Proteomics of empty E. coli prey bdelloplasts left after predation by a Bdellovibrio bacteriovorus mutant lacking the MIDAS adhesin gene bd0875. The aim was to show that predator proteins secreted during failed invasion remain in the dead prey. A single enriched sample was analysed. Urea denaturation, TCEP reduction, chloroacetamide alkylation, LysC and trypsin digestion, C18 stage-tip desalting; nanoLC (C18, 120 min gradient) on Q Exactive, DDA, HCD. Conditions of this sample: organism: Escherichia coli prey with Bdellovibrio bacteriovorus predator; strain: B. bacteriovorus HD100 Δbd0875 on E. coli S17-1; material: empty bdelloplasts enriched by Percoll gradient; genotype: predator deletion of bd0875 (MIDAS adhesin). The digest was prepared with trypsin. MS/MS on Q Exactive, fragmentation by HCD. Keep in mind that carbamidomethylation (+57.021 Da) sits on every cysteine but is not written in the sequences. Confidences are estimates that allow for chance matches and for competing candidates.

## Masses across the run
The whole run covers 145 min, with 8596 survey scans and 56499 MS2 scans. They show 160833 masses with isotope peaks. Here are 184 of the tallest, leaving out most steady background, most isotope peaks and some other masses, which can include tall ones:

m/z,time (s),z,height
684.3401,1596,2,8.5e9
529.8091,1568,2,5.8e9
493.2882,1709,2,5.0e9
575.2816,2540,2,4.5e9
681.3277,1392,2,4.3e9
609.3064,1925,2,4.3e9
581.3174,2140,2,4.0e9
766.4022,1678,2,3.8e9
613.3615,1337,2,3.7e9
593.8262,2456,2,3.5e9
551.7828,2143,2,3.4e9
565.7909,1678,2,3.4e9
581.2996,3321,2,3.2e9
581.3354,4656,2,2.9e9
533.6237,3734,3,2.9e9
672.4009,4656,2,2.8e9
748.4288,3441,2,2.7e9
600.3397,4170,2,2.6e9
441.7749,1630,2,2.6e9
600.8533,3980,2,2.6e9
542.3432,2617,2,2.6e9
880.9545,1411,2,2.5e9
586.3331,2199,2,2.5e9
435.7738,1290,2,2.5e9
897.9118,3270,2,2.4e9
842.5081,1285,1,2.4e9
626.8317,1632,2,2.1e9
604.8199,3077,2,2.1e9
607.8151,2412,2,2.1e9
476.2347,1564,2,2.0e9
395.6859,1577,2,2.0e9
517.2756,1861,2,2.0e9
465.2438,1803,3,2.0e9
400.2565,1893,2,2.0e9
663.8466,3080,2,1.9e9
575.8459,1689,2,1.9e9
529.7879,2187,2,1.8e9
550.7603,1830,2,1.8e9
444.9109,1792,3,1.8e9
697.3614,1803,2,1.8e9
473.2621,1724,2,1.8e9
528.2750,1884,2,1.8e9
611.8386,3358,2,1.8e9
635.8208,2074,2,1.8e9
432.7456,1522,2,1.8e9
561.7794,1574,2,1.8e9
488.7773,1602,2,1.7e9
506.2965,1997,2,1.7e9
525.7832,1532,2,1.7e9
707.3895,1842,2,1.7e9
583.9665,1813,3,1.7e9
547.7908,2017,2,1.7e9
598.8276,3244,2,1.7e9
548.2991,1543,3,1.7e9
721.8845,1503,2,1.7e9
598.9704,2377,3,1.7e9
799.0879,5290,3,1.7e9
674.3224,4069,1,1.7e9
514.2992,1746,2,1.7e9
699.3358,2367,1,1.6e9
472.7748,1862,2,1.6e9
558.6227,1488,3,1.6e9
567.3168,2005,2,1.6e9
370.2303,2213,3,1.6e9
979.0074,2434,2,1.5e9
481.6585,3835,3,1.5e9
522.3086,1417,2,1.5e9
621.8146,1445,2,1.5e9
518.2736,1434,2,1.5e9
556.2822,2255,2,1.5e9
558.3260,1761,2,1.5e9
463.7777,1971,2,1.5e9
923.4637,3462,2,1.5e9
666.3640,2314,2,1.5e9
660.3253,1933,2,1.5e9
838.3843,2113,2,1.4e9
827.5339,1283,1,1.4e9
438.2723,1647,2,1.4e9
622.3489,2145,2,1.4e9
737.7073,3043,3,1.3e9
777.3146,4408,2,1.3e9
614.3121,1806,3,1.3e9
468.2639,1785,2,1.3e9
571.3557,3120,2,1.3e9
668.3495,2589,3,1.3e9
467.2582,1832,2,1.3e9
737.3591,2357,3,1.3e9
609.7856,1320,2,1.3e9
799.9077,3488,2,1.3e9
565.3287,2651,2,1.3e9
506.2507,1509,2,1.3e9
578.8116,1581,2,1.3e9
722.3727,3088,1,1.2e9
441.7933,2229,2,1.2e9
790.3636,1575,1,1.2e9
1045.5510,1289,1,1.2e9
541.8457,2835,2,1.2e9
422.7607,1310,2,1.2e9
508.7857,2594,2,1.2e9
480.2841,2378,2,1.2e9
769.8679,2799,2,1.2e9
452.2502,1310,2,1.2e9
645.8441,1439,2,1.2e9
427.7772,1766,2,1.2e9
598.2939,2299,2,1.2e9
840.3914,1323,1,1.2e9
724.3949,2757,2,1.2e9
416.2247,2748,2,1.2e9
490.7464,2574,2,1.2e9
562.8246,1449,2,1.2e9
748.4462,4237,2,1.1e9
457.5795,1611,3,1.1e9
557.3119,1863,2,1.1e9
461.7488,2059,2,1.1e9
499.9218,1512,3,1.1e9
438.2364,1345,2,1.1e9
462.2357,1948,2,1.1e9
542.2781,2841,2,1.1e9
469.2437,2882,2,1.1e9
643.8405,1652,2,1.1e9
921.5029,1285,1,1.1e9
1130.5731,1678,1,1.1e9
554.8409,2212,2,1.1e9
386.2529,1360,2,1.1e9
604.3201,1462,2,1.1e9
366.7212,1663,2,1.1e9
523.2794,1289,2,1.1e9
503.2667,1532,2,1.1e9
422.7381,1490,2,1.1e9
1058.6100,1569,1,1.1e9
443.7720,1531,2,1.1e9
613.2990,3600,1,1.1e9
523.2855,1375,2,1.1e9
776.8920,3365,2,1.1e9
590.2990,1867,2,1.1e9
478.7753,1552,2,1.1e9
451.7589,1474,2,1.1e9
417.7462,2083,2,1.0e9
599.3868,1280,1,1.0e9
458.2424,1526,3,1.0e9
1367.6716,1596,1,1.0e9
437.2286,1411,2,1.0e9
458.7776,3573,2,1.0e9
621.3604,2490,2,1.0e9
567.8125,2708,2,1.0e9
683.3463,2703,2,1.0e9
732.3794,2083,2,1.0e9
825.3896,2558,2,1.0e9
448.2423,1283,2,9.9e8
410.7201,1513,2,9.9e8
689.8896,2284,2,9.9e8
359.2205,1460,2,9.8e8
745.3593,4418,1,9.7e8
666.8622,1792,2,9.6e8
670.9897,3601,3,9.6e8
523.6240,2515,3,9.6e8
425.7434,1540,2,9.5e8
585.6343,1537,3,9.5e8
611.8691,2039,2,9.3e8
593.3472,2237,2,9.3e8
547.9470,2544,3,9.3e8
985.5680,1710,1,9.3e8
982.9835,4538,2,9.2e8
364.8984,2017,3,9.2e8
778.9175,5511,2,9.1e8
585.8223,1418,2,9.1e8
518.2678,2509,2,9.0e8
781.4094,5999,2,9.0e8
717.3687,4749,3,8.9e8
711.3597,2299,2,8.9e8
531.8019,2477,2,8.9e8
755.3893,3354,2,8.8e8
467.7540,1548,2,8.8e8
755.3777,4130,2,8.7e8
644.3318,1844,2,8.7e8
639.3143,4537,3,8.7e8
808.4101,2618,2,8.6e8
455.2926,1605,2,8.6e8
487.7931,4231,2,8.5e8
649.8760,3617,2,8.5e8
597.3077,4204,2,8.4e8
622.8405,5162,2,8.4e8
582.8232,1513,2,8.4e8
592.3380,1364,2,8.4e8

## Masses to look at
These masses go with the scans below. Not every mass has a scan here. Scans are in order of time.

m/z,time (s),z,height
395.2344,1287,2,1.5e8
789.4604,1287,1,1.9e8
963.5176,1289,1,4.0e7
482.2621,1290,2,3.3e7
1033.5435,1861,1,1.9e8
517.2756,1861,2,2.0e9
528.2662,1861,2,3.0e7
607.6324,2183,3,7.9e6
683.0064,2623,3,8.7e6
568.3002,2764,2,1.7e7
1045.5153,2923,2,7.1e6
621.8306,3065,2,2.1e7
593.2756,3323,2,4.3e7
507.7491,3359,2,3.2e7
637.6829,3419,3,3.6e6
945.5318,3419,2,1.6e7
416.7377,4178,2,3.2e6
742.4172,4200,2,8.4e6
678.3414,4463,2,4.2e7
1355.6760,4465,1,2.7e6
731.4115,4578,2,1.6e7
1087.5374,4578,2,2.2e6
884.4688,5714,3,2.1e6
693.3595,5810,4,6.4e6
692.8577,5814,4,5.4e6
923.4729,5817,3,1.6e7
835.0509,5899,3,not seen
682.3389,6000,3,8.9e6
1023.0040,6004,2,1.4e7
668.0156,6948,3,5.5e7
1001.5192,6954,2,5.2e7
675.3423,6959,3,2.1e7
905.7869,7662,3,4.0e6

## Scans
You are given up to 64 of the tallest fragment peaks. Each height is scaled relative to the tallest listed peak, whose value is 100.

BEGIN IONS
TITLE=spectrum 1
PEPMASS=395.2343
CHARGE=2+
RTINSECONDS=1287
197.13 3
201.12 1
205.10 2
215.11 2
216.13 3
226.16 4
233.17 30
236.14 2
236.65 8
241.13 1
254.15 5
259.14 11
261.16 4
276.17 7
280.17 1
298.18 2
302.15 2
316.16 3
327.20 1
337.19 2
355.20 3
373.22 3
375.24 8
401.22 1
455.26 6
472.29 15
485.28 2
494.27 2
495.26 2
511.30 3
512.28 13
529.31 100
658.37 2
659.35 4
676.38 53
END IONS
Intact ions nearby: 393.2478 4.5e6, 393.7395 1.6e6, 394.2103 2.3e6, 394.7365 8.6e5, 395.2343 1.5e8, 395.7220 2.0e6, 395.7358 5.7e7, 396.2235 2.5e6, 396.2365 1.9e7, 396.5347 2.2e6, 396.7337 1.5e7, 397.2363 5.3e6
Peak labels: 276.17 -> y2, 375.24 -> y3, 472.29 -> y4, 236.65 -> y4(2+), 529.31 -> y5, 676.38 -> y6, 261.16 -> b2, 259.14 -> y2-NH3, 455.26 -> y4-NH3, 511.30 -> y5-H2O, 512.28 -> y5-NH3, 658.37 -> y6-H2O, 659.35 -> y6-NH3, 233.17 -> a2, 197.13 -> internal PV, 201.12 -> internal VT, 205.10 -> internal FG, 254.15 -> internal GPV, 280.17 -> internal PVT-H2O, 298.18 -> internal PVT, 302.15 -> internal FGP, 355.20 -> internal GPVT, 401.22 -> internal FGPV
Call: IFGPVTR (secure, 99%)

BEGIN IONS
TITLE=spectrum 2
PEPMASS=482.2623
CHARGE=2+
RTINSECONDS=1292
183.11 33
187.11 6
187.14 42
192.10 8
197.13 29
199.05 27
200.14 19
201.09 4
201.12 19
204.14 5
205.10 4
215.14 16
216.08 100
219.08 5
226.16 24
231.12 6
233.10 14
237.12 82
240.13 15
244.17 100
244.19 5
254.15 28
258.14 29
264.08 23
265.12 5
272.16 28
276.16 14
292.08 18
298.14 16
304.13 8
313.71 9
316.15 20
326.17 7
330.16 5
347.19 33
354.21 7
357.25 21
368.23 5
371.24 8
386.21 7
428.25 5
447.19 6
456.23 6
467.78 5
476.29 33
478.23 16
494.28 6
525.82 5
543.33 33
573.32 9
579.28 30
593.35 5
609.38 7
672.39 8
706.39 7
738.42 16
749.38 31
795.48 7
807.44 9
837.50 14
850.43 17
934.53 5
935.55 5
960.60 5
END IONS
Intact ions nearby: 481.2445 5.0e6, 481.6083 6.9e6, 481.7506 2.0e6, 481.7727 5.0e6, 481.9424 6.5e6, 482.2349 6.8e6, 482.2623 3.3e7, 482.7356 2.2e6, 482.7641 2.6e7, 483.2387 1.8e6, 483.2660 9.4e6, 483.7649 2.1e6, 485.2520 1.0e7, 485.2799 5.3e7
Peak labels: 276.16 -> y2, 347.19 -> y3, 478.23 -> y4, 579.28 -> y5, 749.38 -> y7, 850.43 -> y8, 215.14 -> b2, 272.16 -> b3, 258.14 -> y2-H2O, 330.16 -> y3-NH3, 197.13 -> b2-H2O, 254.15 -> b3-H2O, 187.14 -> a2, 244.17 -> a3, 304.13 -> internal TMA
Call: LTGLTMAEK (secure, 99%)

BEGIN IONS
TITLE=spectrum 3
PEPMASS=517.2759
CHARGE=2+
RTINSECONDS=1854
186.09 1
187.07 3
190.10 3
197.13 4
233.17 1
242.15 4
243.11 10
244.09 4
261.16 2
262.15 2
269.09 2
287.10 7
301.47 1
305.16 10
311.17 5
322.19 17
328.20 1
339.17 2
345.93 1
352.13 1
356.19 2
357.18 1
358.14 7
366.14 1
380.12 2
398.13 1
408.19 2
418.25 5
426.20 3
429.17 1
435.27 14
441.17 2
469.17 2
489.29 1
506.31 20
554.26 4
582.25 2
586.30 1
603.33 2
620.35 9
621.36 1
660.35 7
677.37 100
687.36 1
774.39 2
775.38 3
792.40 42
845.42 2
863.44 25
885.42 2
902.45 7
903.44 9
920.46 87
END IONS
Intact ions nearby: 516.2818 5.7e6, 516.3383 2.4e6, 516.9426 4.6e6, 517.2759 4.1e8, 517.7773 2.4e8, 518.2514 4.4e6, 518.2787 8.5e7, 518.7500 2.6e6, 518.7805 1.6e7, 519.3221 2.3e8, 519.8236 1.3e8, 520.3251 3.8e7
Peak labels: 322.19 -> y2, 435.27 -> y3, 506.31 -> y4, 620.35 -> y5, 677.37 -> y6, 792.40 -> y7, 863.44 -> y8, 920.46 -> y9, 242.15 -> b3, 357.18 -> b4, 305.16 -> y2-NH3, 418.25 -> y3-NH3, 489.29 -> y4-NH3, 603.33 -> y5-NH3, 660.35 -> y6-NH3, 774.39 -> y7-H2O, 775.38 -> y7-NH3, 902.45 -> y9-H2O, 903.44 -> y9-NH3, 339.17 -> b4-H2O, 582.25 -> b7-NH3, 186.09 -> internal NA, 187.07 -> internal AD, 233.17 -> internal LF-CO, 243.11 -> internal GNA, 244.09 -> internal GAD, 261.16 -> internal LF, 287.10 -> internal DGN, 356.19 -> internal GNAL, 358.14 -> internal ADGN
Call: LGADGNALFR (secure, 99%)

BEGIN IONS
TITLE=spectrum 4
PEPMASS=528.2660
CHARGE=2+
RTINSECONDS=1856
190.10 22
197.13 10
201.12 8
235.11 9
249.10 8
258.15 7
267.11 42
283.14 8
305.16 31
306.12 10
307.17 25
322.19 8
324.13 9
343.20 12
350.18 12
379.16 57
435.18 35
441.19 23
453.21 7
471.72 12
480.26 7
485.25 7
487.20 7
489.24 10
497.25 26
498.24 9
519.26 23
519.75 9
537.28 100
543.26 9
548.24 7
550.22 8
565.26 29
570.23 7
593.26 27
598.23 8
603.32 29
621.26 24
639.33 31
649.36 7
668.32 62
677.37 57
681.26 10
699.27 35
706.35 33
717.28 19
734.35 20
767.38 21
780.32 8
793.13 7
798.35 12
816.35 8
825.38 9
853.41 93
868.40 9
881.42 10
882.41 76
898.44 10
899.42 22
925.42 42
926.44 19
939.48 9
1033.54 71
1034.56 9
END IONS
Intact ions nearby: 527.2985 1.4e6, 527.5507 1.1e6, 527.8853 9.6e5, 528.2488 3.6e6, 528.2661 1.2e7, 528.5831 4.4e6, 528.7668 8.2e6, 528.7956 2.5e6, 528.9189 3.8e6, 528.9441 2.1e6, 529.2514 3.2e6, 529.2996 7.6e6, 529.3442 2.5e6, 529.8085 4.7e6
Against scan 3, this peptide measures about 21.98 Da heavier. Recurring here: scan 3's y2 and y6. Shifted by that mass: scan 3's b4 to 379.16.
Peak labels: 322.19 -> y2, 677.37 -> y6, 471.72 -> y9(2+), 379.16 -> b4, 550.22 -> b6, 621.26 -> b7, 734.35 -> b8, 881.42 -> b9, 305.16 -> y2-NH3, 603.32 -> y5-NH3, 868.40 -> y8-NH3, 925.42 -> y9-NH3, 593.26 -> a7, 706.35 -> a8, 853.41 -> a9, 519.26 -> p-H2O(2+), 519.75 -> p-NH3(2+)
Call: LGADGNALFR with a sodium ion in place of a proton (+21.982 Da); the site is not settled (probable, 90%)

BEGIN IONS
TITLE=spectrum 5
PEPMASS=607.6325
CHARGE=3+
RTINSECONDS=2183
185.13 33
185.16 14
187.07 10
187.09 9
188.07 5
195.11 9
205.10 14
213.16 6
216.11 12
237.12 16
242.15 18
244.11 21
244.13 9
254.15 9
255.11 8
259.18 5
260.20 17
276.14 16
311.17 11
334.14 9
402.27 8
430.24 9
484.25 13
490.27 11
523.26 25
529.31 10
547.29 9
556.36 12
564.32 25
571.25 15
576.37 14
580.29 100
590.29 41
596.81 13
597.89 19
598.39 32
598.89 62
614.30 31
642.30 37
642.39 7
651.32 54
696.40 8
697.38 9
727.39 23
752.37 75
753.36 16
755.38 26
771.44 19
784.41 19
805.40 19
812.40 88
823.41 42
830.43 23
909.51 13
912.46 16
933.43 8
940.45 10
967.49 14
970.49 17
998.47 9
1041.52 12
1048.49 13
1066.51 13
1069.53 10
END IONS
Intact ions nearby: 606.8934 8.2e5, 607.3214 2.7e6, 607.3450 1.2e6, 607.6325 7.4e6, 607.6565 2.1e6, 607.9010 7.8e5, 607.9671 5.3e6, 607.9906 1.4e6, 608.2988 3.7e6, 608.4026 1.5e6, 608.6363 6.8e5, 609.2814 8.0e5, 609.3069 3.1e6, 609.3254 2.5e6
Peak labels: 523.26 -> y5, 580.29 -> y6, 651.32 -> y7, 752.37 -> y8, 823.41 -> y9, 1066.51 -> y11, 590.29 -> y12(2+), 571.25 -> b5, 642.30 -> b6, 755.38 -> b7, 812.40 -> b8, 998.47 -> b9, 1069.53 -> b10, 805.40 -> y9-H2O, 1048.49 -> y11-H2O, 255.11 -> b2-NH3, 614.30 -> a6, 727.39 -> a7, 784.41 -> a8, 970.49 -> a9, 1041.52 -> a10, 185.13 -> internal AL, 205.10 -> internal GF, 216.11 -> internal GW-CO, 242.15 -> internal ALG, 244.11 -> internal GW, 244.13 -> internal ATA
Call: DRQGNALGWATAGGSGFR (secure, 99%)

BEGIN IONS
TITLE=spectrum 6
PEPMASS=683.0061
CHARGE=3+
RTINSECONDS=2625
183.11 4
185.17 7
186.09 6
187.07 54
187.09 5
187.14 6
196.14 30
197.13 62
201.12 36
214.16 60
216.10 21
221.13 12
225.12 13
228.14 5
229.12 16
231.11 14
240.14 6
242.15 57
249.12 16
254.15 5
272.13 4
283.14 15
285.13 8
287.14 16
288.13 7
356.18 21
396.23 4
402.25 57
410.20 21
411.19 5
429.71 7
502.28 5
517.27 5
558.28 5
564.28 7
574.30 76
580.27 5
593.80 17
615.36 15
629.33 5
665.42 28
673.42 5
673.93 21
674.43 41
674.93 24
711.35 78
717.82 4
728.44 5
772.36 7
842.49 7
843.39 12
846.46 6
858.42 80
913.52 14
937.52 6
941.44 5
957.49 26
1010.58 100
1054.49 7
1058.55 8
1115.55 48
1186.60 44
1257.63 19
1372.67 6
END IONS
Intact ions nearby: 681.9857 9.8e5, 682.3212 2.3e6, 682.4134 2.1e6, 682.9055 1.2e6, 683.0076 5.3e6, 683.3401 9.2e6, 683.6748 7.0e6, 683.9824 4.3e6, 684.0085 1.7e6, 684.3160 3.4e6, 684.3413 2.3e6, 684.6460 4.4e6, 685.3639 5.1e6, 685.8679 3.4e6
Peak labels: 402.25 -> y3, 517.27 -> y4, 574.30 -> y5, 711.35 -> y6, 356.18 -> y6(2+), 858.42 -> y7, 429.71 -> y7(2+), 957.49 -> y8, 1058.55 -> y9, 1115.55 -> y10, 558.28 -> y10(2+), 1186.60 -> y11, 593.80 -> y11(2+), 1257.63 -> y12, 629.33 -> y12(2+), 242.15 -> b2, 272.13 -> y2-NH3, 225.12 -> b2-NH3, 410.20 -> b4-H2O, 411.19 -> b4-NH3, 772.36 -> b7-H2O, 214.16 -> a2, 183.11 -> internal TV-H2O, 186.09 -> internal NA, 187.07 -> internal GE, 201.12 -> internal TV, 216.10 -> internal TN, 221.13 -> internal FT-CO, 228.14 -> internal IN, 229.12 -> internal DI, 231.11 -> internal FT-H2O, 249.12 -> internal FT, 285.13 -> internal FH, 287.14 -> internal TNA
Call: QIGEFTNAAGTVFHGDINR (secure, 99%)

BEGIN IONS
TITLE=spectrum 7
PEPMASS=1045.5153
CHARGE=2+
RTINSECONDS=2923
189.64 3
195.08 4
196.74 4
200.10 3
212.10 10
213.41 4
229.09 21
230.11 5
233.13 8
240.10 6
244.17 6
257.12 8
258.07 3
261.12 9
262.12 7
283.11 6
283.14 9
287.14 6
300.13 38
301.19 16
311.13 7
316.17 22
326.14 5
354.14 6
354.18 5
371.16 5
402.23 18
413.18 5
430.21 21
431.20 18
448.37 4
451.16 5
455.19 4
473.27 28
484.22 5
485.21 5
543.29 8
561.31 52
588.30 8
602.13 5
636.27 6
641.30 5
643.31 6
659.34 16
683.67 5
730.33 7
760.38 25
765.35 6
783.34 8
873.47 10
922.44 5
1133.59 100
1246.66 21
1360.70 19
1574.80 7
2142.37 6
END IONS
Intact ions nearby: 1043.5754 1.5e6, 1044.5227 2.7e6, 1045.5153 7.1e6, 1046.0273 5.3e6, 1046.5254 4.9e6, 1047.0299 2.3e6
Peak labels: 244.17 -> y2, 301.19 -> y3, 402.23 -> y4, 473.27 -> y5, 588.30 -> y6, 659.34 -> y7, 760.38 -> y8, 873.47 -> y9, 1133.59 -> y11, 1246.66 -> y12, 1360.70 -> y13, 1574.80 -> y15, 287.14 -> b3, 730.33 -> b7, 200.10 -> internal AQ, 212.10 -> internal QT-H2O, 230.11 -> internal QT, 233.13 -> internal PY-CO, 257.12 -> internal QQ, 261.12 -> internal PY
Call: SAQQTDVNLPYITADATGPK (probable, 90%)

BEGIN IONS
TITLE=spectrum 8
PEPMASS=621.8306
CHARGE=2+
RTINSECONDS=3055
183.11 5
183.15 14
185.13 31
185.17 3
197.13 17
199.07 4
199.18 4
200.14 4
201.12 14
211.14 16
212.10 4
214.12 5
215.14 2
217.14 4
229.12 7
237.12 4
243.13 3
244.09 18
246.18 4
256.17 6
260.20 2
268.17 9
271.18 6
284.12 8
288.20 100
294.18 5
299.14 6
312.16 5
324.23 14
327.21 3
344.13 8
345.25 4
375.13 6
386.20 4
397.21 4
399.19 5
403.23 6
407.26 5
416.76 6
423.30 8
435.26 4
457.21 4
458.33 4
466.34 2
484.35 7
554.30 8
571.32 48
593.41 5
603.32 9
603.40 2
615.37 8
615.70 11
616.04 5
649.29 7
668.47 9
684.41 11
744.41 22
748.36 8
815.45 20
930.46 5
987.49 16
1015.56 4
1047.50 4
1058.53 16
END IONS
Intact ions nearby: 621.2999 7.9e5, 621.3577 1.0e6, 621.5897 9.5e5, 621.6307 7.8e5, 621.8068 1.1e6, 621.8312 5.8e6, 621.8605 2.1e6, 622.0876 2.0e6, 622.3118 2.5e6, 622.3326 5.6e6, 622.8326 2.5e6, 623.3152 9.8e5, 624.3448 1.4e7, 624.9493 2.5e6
Peak labels: 288.20 -> y2, 403.23 -> y3, 571.32 -> y5, 684.41 -> y6, 815.45 -> y7, 987.49 -> y9, 1058.53 -> y10, 185.13 -> b2, 256.17 -> b3, 271.18 -> y2-NH3, 386.20 -> y3-NH3, 554.30 -> y5-NH3, 183.15 -> internal IP-CO, 201.12 -> internal DL-CO, 211.14 -> internal IP, 229.12 -> internal DL, 244.09 -> internal AGD, 284.12 -> internal PAD, 375.13 -> internal AGDM, 397.21 -> internal IPAD, 457.21 -> internal DMIP
Call: LAAGDMIPADLR (secure, 99%)

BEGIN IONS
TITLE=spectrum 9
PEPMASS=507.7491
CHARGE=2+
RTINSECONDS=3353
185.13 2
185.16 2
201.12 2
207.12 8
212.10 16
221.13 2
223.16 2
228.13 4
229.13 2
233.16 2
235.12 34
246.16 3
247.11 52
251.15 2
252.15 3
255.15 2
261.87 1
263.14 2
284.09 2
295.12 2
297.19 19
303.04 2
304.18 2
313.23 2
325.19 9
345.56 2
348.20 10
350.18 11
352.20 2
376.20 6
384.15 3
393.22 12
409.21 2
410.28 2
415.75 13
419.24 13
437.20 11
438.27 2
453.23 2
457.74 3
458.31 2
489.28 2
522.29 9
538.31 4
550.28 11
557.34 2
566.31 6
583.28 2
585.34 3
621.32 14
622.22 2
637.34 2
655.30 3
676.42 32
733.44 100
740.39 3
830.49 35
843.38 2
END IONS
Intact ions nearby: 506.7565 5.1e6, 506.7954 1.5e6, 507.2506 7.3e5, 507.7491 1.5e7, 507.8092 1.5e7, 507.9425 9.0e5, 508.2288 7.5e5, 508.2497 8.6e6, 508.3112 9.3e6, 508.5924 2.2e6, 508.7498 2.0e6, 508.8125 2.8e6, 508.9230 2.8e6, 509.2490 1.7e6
Peak labels: 247.11 -> y2, 437.20 -> b4, 550.28 -> b5, 621.32 -> b6, 522.29 -> a5
Call: MAPHIAFPM (secure, 98%)

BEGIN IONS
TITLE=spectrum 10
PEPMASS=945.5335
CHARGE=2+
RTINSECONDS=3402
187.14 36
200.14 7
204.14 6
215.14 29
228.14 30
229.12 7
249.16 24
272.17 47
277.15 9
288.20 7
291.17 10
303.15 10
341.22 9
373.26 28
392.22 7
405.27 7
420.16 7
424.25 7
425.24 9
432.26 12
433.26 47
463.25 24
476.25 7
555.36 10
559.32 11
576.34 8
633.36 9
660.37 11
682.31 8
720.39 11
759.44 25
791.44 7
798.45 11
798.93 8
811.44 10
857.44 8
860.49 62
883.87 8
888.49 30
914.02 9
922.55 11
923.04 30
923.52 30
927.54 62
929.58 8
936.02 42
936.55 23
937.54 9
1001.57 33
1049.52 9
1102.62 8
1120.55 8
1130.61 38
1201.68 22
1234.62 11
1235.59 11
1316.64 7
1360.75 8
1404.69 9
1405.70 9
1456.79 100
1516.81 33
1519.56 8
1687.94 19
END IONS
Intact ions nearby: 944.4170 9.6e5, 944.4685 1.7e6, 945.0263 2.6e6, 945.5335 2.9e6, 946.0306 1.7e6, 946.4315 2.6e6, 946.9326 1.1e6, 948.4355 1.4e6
Peak labels: 373.26 -> y3, 559.32 -> y5, 660.37 -> y6, 759.44 -> y7, 1201.68 -> y11, 1456.79 -> y14, 277.15 -> b2, 433.26 -> b3, 888.49 -> b8, 1001.57 -> b9, 1130.61 -> b10, 1516.81 -> b14, 720.39 -> y14-NH3(2+), 798.45 -> y15-NH3(2+), 249.16 -> a2, 405.27 -> a3, 936.02 -> p-H2O(2+), 229.12 -> internal EV
Call: LYRPGTSILEVTGEVVR via the M+1 peak (secure, 99%)

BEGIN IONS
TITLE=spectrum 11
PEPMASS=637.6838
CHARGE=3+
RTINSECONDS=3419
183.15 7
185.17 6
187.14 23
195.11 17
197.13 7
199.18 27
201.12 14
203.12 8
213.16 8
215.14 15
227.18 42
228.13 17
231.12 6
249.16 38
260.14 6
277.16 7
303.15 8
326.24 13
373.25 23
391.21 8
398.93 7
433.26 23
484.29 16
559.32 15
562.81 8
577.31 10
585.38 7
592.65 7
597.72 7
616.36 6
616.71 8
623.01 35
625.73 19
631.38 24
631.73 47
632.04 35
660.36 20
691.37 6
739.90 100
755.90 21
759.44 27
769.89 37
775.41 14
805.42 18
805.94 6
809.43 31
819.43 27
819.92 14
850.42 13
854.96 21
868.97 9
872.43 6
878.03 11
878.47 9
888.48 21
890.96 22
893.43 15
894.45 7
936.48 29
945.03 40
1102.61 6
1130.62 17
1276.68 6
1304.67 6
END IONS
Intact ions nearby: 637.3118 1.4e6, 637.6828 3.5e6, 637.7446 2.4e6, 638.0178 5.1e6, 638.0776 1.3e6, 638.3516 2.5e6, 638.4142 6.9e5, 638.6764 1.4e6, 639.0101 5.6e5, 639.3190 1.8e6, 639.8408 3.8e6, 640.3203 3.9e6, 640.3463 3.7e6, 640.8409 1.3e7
Peak labels: 373.25 -> y3, 559.32 -> y5, 660.36 -> y6, 759.44 -> y7, 691.37 -> y13(2+), 739.90 -> y14(2+), 277.16 -> b2, 433.26 -> b3, 775.41 -> b7, 888.48 -> b8, 769.89 -> b14(2+), 819.43 -> b15(2+), 868.97 -> b16(2+), 484.29 -> y4-H2O, 893.43 -> y8-NH3, 809.43 -> y15-NH3(2+), 890.96 -> y16-NH3(2+), 249.16 -> a2
Call: LYRPGTSILEVTGEVVR plus a sodium ion in place of a proton (+21.982 Da), site not determined (probable, 90%)

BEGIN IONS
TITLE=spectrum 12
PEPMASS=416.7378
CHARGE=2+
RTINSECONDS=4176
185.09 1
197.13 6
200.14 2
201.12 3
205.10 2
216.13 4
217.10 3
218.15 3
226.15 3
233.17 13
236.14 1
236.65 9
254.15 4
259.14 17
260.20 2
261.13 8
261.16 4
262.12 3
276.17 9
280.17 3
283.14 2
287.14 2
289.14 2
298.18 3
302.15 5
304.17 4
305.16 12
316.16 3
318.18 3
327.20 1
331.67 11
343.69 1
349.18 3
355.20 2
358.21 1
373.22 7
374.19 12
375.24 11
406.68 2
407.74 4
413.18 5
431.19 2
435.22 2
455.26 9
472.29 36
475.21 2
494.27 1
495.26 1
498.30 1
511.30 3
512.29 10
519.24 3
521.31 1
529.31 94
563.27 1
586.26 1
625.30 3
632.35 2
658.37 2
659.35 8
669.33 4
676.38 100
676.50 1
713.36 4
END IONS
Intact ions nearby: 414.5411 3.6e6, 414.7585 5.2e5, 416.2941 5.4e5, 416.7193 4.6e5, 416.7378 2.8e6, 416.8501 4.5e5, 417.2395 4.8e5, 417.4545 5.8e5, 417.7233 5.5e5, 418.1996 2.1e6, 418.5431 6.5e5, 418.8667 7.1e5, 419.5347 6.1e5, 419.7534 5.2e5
Relative to scan 1, the neutral mass is about 43.01 Da heavier. The peaks in common include that scan's y2, y3, y4, y4(2+), y5 and y6. Moved by the same mass: scan 1's b2 to 304.17.
Peak labels: 276.17 -> y2, 375.24 -> y3, 472.29 -> y4, 236.65 -> y4(2+), 529.31 -> y5, 676.38 -> y6, 304.17 -> b2, 259.14 -> y2-NH3, 358.21 -> y3-NH3, 455.26 -> y4-NH3, 511.30 -> y5-H2O, 512.29 -> y5-NH3, 659.35 -> y6-NH3, 197.13 -> internal PV, 201.12 -> internal VT, 205.10 -> internal FG, 254.15 -> internal GPV, 280.17 -> internal PVT-H2O, 298.18 -> internal PVT, 302.15 -> internal FGP, 355.20 -> internal GPVT
Call: [Carbamyl]-IFGPVTR (probable, 85%)

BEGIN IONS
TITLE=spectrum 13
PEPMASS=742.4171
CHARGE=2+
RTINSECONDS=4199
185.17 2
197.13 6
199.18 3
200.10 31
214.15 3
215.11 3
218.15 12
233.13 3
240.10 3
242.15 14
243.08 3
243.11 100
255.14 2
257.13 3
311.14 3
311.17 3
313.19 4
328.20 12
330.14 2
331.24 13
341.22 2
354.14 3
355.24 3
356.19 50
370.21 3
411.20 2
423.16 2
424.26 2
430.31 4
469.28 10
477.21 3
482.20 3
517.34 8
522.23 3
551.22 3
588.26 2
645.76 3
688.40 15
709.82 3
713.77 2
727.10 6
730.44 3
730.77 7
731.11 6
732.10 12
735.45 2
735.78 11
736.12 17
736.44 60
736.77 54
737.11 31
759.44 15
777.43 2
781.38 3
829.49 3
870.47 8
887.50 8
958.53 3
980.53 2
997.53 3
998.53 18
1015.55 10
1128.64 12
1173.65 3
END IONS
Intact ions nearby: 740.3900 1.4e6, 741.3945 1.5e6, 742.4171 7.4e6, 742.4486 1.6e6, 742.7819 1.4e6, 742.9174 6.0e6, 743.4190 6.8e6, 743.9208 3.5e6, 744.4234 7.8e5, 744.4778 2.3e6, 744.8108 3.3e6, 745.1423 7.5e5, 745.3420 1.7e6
Peak labels: 218.15 -> y2, 331.24 -> y3, 430.31 -> y4, 517.34 -> y5, 688.40 -> y7, 759.44 -> y8, 887.50 -> y9, 1015.55 -> y10, 1128.64 -> y11, 243.11 -> b2, 356.19 -> b3, 469.28 -> b4, 870.47 -> y9-NH3, 998.53 -> y10-NH3, 215.11 -> a2, 328.20 -> a3, 200.10 -> internal QA, 214.15 -> internal QI-CO, 242.15 -> internal QI, 257.13 -> internal QQ, 330.14 -> internal AGNS, 355.24 -> internal QII, 370.21 -> internal IQQ
Call: [Carbamyl]-AQIIQQAGNSVLAK (probable, 90%)

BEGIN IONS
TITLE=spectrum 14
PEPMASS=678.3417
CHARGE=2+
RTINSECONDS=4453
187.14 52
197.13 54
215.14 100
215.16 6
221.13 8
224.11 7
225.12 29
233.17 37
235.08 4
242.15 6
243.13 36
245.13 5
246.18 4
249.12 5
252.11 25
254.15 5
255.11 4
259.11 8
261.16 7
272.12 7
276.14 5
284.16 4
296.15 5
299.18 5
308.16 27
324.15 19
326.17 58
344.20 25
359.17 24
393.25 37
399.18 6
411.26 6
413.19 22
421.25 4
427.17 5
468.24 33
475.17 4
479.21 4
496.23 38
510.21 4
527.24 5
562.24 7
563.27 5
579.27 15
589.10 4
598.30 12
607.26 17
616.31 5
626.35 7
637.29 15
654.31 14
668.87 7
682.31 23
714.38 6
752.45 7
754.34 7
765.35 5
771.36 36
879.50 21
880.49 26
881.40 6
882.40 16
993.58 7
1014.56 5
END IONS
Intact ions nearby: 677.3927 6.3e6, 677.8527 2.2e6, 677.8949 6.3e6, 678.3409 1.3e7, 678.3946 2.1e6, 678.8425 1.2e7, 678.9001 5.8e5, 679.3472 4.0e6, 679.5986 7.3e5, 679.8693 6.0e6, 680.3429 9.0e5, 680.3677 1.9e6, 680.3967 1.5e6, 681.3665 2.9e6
Peak labels: 276.14 -> y2, 413.19 -> y3, 527.24 -> y4, 771.36 -> y6, 243.13 -> b2, 510.21 -> y4-NH3, 754.34 -> y6-NH3, 882.40 -> y7-NH3, 225.12 -> b2-H2O, 326.17 -> b3-H2O, 215.14 -> a2, 359.17 -> internal PFN, 399.18 -> internal FNH, 496.23 -> internal PFNH, 682.31 -> internal PFNHW
Call: ELTLQPFNHWA (secure, 99%)

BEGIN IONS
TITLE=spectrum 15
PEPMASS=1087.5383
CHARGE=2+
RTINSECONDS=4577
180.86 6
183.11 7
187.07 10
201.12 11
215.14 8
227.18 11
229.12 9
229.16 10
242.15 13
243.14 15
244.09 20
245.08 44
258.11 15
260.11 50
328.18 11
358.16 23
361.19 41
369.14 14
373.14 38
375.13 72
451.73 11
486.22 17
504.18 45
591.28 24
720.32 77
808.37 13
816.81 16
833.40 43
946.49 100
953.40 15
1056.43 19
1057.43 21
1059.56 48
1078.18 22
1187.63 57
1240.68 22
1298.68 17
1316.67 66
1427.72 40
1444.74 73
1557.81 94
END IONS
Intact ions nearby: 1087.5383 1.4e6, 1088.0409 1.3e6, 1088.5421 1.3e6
Peak labels: 361.19 -> y3, 591.28 -> y5, 720.32 -> y6, 833.40 -> y7, 946.49 -> y8, 1059.56 -> y9, 1187.63 -> y10, 1316.67 -> y11, 1444.74 -> y12, 1557.81 -> y13, 260.11 -> b2, 375.13 -> b3, 504.18 -> b4, 1298.68 -> y11-H2O, 1427.72 -> y12-NH3, 187.07 -> internal EG, 215.14 -> internal EI-CO, 227.18 -> internal IL, 242.15 -> internal LQ, 243.14 -> internal EI, 244.09 -> internal QD, 245.08 -> internal DE, 258.11 -> internal QE, 358.16 -> internal DEI, 373.14 -> internal QDE, 486.22 -> internal QDEI
Call: MQDEILQEQILIETEGER (secure, 99%)

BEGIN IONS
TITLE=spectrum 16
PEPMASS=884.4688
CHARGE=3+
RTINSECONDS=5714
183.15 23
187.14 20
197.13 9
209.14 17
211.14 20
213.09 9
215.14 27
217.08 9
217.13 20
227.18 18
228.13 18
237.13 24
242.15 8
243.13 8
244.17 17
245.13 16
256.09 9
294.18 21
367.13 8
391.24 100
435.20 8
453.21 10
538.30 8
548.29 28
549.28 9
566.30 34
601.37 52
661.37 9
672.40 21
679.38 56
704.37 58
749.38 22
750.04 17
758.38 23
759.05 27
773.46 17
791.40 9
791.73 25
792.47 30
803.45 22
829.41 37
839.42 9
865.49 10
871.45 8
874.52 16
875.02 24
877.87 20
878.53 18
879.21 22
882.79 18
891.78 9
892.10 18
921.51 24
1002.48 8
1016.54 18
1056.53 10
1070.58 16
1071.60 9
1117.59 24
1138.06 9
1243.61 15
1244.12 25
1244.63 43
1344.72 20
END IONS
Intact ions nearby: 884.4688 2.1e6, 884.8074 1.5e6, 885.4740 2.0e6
Peak labels: 294.18 -> y2, 391.24 -> y3, 601.37 -> y5, 672.40 -> y6, 773.46 -> y7, 1016.54 -> y9, 1117.59 -> y10, 1344.72 -> y12, 237.13 -> b2, 453.21 -> b4, 566.30 -> b5, 679.38 -> b6, 792.47 -> b7, 921.51 -> b8, 435.20 -> b4-H2O, 548.29 -> b5-H2O, 661.37 -> b6-H2O, 1244.63 -> b23-NH3(2+), 209.14 -> a2, 538.30 -> a5, 183.15 -> internal PL-CO, 187.14 -> internal TI-CO, 197.13 -> internal TI-H2O, 211.14 -> internal PL, 215.14 -> internal TI, 217.08 -> internal DT, 217.13 -> internal PF-CO, 227.18 -> internal IL, 228.13 -> internal LN, 243.13 -> internal LE, 245.13 -> internal PF
Call: HVDTILLEN[Deamidated]GTLNLTDQTAPLPFK (probable, 85%)

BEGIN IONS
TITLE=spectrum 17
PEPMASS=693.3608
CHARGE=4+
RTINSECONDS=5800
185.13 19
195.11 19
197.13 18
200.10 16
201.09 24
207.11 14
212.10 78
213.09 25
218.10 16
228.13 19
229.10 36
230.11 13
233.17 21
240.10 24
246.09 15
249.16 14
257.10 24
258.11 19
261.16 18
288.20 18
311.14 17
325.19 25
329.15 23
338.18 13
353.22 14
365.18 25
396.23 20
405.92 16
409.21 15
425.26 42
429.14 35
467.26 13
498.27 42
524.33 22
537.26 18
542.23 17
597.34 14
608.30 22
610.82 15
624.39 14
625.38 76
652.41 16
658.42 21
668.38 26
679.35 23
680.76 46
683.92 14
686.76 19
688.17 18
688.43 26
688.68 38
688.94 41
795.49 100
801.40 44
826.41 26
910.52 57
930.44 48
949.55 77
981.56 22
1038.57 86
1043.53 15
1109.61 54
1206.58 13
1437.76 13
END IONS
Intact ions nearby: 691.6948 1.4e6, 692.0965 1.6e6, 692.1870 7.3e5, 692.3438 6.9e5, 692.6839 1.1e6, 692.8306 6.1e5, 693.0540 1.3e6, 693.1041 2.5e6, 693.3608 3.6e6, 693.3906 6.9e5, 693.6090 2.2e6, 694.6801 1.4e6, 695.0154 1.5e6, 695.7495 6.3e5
Peak labels: 288.20 -> y2, 425.26 -> y3, 524.33 -> y4, 625.38 -> y5, 795.49 -> y7, 910.52 -> y8, 981.56 -> y9, 1038.57 -> y10, 1109.61 -> y11, 1437.76 -> y14, 230.11 -> b3, 610.82 -> y12-NH3(2+), 212.10 -> b3-H2O, 200.10 -> internal AGA, 311.14 -> internal AEQ-H2O, 325.19 -> internal PVQ, 329.15 -> internal AEQ, 338.18 -> internal TVH, 396.23 -> internal PVQA, 409.21 -> internal PDPV, 467.26 -> internal PVQAA
Call: GTAYPDPVQAAFIAEQAGADGITVHLR via the M+2 peak (probable, 90%)

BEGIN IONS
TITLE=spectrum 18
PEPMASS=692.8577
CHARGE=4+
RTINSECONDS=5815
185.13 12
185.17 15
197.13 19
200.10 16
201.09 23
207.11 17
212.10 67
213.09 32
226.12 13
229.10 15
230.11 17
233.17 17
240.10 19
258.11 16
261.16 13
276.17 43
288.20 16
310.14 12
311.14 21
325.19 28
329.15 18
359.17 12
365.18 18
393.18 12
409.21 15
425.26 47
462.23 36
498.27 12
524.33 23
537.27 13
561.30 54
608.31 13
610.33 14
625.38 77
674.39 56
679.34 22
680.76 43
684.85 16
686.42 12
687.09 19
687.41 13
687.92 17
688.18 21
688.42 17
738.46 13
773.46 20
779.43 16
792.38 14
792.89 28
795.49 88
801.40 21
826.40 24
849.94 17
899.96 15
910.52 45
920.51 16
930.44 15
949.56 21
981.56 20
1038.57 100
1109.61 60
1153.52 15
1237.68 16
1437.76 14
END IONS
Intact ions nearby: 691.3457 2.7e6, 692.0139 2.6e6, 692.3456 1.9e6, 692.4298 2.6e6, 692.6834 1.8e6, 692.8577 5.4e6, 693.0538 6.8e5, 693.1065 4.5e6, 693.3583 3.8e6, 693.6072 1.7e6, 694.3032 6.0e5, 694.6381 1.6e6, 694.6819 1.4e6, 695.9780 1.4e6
Peak labels: 288.20 -> y2, 425.26 -> y3, 524.33 -> y4, 625.38 -> y5, 795.49 -> y7, 910.52 -> y8, 981.56 -> y9, 1038.57 -> y10, 1109.61 -> y11, 1237.68 -> y12, 1437.76 -> y14, 230.11 -> b3, 393.18 -> b4, 610.33 -> y12-H2O(2+), 212.10 -> b3-H2O, 365.18 -> a4, 200.10 -> internal AGA, 310.14 -> internal PDP, 325.19 -> internal PVQ, 329.15 -> internal AEQ, 409.21 -> internal PDPV, 537.27 -> internal PDPVQ, 608.31 -> internal PDPVQA
Call: GTAYPDPVQAAFIAEQAGADGITVHLR (secure, 99%)

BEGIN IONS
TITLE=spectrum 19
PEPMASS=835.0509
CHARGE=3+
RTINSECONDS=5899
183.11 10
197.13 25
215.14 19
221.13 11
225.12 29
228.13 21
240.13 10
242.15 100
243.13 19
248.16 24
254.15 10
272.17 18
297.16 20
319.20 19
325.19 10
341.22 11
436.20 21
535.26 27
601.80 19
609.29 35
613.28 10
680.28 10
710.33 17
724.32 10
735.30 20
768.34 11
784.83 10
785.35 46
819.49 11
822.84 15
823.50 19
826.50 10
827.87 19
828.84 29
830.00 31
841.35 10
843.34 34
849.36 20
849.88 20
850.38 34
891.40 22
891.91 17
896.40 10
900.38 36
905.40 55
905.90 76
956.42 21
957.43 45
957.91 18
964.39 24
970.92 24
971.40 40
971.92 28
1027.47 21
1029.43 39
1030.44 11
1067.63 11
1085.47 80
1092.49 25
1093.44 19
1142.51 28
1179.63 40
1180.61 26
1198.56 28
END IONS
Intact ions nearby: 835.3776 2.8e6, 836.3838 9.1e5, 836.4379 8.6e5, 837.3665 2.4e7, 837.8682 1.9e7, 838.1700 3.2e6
Peak labels: 436.20 -> y3, 849.36 -> y6, 964.39 -> y7, 1093.44 -> y8, 680.28 -> b6, 843.34 -> b7, 956.42 -> b8, 1085.47 -> b9, 1198.56 -> b10, 535.26 -> y4-CH4SO, 900.38 -> y7-CH4SO, 1029.43 -> y8-CH4SO, 1142.51 -> y9-CH4SO
Call: GLHPDCYIELVIEDSYYNM[Oxidation]R (probable, 90%)

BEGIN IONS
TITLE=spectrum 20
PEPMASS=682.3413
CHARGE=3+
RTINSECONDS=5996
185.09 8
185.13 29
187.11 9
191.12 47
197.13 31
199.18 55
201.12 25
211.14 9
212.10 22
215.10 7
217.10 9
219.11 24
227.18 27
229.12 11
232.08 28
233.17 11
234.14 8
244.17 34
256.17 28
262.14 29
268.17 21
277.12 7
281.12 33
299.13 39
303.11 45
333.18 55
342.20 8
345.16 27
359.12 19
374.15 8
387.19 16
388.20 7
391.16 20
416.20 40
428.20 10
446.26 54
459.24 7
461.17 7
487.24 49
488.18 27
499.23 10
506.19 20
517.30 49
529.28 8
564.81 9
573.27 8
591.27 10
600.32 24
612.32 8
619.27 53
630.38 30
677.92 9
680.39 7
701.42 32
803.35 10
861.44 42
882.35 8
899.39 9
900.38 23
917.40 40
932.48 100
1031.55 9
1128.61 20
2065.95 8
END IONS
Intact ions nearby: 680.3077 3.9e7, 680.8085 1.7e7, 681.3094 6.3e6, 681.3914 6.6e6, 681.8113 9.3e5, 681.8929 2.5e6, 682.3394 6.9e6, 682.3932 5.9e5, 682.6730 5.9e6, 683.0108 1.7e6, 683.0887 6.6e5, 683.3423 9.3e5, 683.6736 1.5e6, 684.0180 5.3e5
Peak labels: 262.14 -> y2, 333.18 -> y3, 446.26 -> y4, 517.30 -> y5, 630.38 -> y6, 701.42 -> y7, 861.44 -> y8, 932.48 -> y9, 1031.55 -> y10, 1128.61 -> y11, 564.81 -> y11(2+), 219.11 -> b2, 391.16 -> b4, 506.19 -> b5, 619.27 -> b6, 803.35 -> b8, 917.40 -> b9, 342.20 -> y7-H2O(2+), 488.18 -> b5-H2O, 899.39 -> b9-H2O, 900.38 -> b9-NH3, 191.12 -> a2, 185.09 -> internal PS, 185.13 -> internal AL, 197.13 -> internal PV, 201.12 -> internal DL-CO, 211.14 -> internal LP, 212.10 -> internal NP, 229.12 -> internal DL, 232.08 -> internal AC, 256.17 -> internal ALA, 268.17 -> internal PVA, 281.12 -> internal PSN-H2O, 299.13 -> internal PSN, 303.11 -> internal ACA, 345.16 -> internal CAL, 359.12 -> internal AGDD, 416.20 -> internal ACAL, 428.20 -> internal PVAC, 499.23 -> internal PVACA, 612.32 -> internal PVACAL
Call: FAGDDLPSNPVACALAIADK (secure, 99%)

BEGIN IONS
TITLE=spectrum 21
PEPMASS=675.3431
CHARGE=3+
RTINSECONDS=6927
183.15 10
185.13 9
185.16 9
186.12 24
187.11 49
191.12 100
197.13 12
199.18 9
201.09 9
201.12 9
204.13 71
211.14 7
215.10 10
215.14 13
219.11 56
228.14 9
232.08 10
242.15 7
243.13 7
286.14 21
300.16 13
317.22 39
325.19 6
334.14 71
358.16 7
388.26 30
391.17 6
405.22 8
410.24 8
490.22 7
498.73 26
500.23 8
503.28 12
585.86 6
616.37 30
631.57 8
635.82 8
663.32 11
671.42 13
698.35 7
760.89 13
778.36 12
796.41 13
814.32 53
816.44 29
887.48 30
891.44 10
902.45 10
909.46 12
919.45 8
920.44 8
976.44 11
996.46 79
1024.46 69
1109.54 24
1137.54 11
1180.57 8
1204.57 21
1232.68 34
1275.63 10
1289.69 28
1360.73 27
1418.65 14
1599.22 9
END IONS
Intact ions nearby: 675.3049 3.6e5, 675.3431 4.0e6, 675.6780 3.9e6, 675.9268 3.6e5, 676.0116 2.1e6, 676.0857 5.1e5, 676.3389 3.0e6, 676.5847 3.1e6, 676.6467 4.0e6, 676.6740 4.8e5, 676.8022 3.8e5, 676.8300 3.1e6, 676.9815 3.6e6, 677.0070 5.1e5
Peak labels: no assignments
Call: no peptide assigned

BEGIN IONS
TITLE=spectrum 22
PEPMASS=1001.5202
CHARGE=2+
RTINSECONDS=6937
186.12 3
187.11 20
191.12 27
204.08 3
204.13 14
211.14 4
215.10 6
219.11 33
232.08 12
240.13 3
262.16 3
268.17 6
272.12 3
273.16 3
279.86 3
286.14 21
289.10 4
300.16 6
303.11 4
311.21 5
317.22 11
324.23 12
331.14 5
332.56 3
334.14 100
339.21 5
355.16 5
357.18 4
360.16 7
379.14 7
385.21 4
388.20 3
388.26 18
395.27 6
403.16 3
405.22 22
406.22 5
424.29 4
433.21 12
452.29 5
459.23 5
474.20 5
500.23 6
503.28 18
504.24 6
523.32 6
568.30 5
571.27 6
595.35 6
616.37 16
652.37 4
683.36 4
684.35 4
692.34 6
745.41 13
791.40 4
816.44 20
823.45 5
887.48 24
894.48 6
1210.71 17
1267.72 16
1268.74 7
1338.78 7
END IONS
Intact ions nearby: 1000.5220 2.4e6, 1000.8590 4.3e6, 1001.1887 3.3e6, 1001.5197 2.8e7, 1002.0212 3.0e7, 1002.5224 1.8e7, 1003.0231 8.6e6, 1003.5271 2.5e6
Peak labels: 204.13 -> y2, 317.22 -> y3, 388.26 -> y4, 503.28 -> y5, 616.37 -> y6, 745.41 -> y7, 816.44 -> y8, 887.48 -> y9, 1210.71 -> y12, 1267.72 -> y13, 1338.78 -> y14, 219.11 -> b2, 334.14 -> b3, 433.21 -> b4, 504.24 -> b5, 186.12 -> y2-H2O, 187.11 -> y2-NH3, 191.12 -> a2, 204.08 -> internal AC-CO, 211.14 -> internal PL, 215.10 -> internal DV, 232.08 -> internal AC, 268.17 -> internal GPL, 272.12 -> internal AAE, 286.14 -> internal ADV, 289.10 -> internal CAG, 300.16 -> internal LDA, 303.11 -> internal ACA, 324.23 -> internal PLL, 331.14 -> internal VAC, 357.18 -> internal ADVA, 385.21 -> internal LAAE, 395.27 -> internal PLLA, 595.35 -> internal PLLAAE
Call: FADVACAGPLLAAELDALGK (secure, 99%)

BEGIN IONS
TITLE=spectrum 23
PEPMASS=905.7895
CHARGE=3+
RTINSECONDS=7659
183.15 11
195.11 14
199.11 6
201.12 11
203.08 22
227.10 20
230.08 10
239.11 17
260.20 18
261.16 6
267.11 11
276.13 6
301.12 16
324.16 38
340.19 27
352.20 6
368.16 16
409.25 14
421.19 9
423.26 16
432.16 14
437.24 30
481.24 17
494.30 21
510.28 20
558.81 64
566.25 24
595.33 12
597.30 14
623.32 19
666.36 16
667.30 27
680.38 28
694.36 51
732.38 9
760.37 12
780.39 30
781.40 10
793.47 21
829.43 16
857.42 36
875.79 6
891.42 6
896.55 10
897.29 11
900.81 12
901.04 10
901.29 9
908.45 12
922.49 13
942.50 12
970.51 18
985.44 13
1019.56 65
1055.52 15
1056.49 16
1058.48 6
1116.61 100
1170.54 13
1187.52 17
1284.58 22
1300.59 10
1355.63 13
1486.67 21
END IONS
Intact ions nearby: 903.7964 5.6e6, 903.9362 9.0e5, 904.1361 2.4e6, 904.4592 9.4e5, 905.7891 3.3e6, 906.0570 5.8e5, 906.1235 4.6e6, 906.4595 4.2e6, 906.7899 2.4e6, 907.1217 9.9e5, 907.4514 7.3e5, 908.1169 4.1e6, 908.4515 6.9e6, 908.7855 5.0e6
Peak labels: 260.20 -> y2, 423.26 -> y3, 494.30 -> y4, 680.38 -> y5, 793.47 -> y6, 922.49 -> y7, 1019.56 -> y8, 510.28 -> y8(2+), 1116.61 -> y9, 558.81 -> y9(2+), 203.08 -> b2, 432.16 -> b4, 1058.48 -> b9, 1187.52 -> b10, 1300.59 -> b11, 1486.67 -> b13, 301.12 -> internal AND, 324.16 -> internal PPE, 340.19 -> internal PEL, 352.20 -> internal ITH, 368.16 -> internal THE, 421.19 -> internal WAY, 437.24 -> internal LPPE, 481.24 -> internal ITHE, 597.30 -> internal PELWA, 623.32 -> internal PPELW, 694.36 -> internal PPELWA, 760.37 -> internal PELWAY
Call: MANDFQITHELADLPPELWAYLK (secure, 99%)

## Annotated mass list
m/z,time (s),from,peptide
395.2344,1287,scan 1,IFGPVTR
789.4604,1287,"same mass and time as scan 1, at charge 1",IFGPVTR
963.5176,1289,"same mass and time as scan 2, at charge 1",LTGLTMAEK
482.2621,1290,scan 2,LTGLTMAEK
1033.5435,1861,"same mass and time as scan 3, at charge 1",LGADGNALFR
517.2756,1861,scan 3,LGADGNALFR
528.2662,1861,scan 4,LGADGNALFR with a sodium ion in place of a proton (+21.982 Da) (unlocalised)
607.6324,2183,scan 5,DRQGNALGWATAGGSGFR
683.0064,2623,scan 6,QIGEFTNAAGTVFHGDINR
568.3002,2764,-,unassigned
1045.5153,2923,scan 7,SAQQTDVNLPYITADATGPK
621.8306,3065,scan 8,LAAGDMIPADLR
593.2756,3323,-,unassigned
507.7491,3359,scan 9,MAPHIAFPM
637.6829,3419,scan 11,"LYRPGTSILEVTGEVVR plus a sodium ion in place of a proton (+21.982 Da), site not determined"
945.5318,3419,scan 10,LYRPGTSILEVTGEVVR via the M+1 peak
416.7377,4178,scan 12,[Carbamyl]-IFGPVTR
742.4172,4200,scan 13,[Carbamyl]-AQIIQQAGNSVLAK
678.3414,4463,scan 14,ELTLQPFNHWA
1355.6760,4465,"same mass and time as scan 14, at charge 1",ELTLQPFNHWA
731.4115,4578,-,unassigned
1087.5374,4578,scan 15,MQDEILQEQILIETEGER
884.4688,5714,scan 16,HVDTILLEN[Deamidated]GTLNLTDQTAPLPFK
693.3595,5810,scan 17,GTAYPDPVQAAFIAEQAGADGITVHLR via the M+2 peak
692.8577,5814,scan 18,GTAYPDPVQAAFIAEQAGADGITVHLR
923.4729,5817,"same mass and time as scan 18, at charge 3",GTAYPDPVQAAFIAEQAGADGITVHLR
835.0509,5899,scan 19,GLHPDCYIELVIEDSYYNM[Oxidation]R
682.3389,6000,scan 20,FAGDDLPSNPVACALAIADK
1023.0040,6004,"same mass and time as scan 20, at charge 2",FAGDDLPSNPVACALAIADK
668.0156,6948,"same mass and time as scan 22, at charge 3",FADVACAGPLLAAELDALGK
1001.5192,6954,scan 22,FADVACAGPLLAAELDALGK
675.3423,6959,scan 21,unassigned
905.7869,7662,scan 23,MANDFQITHELADLPPELWAYLK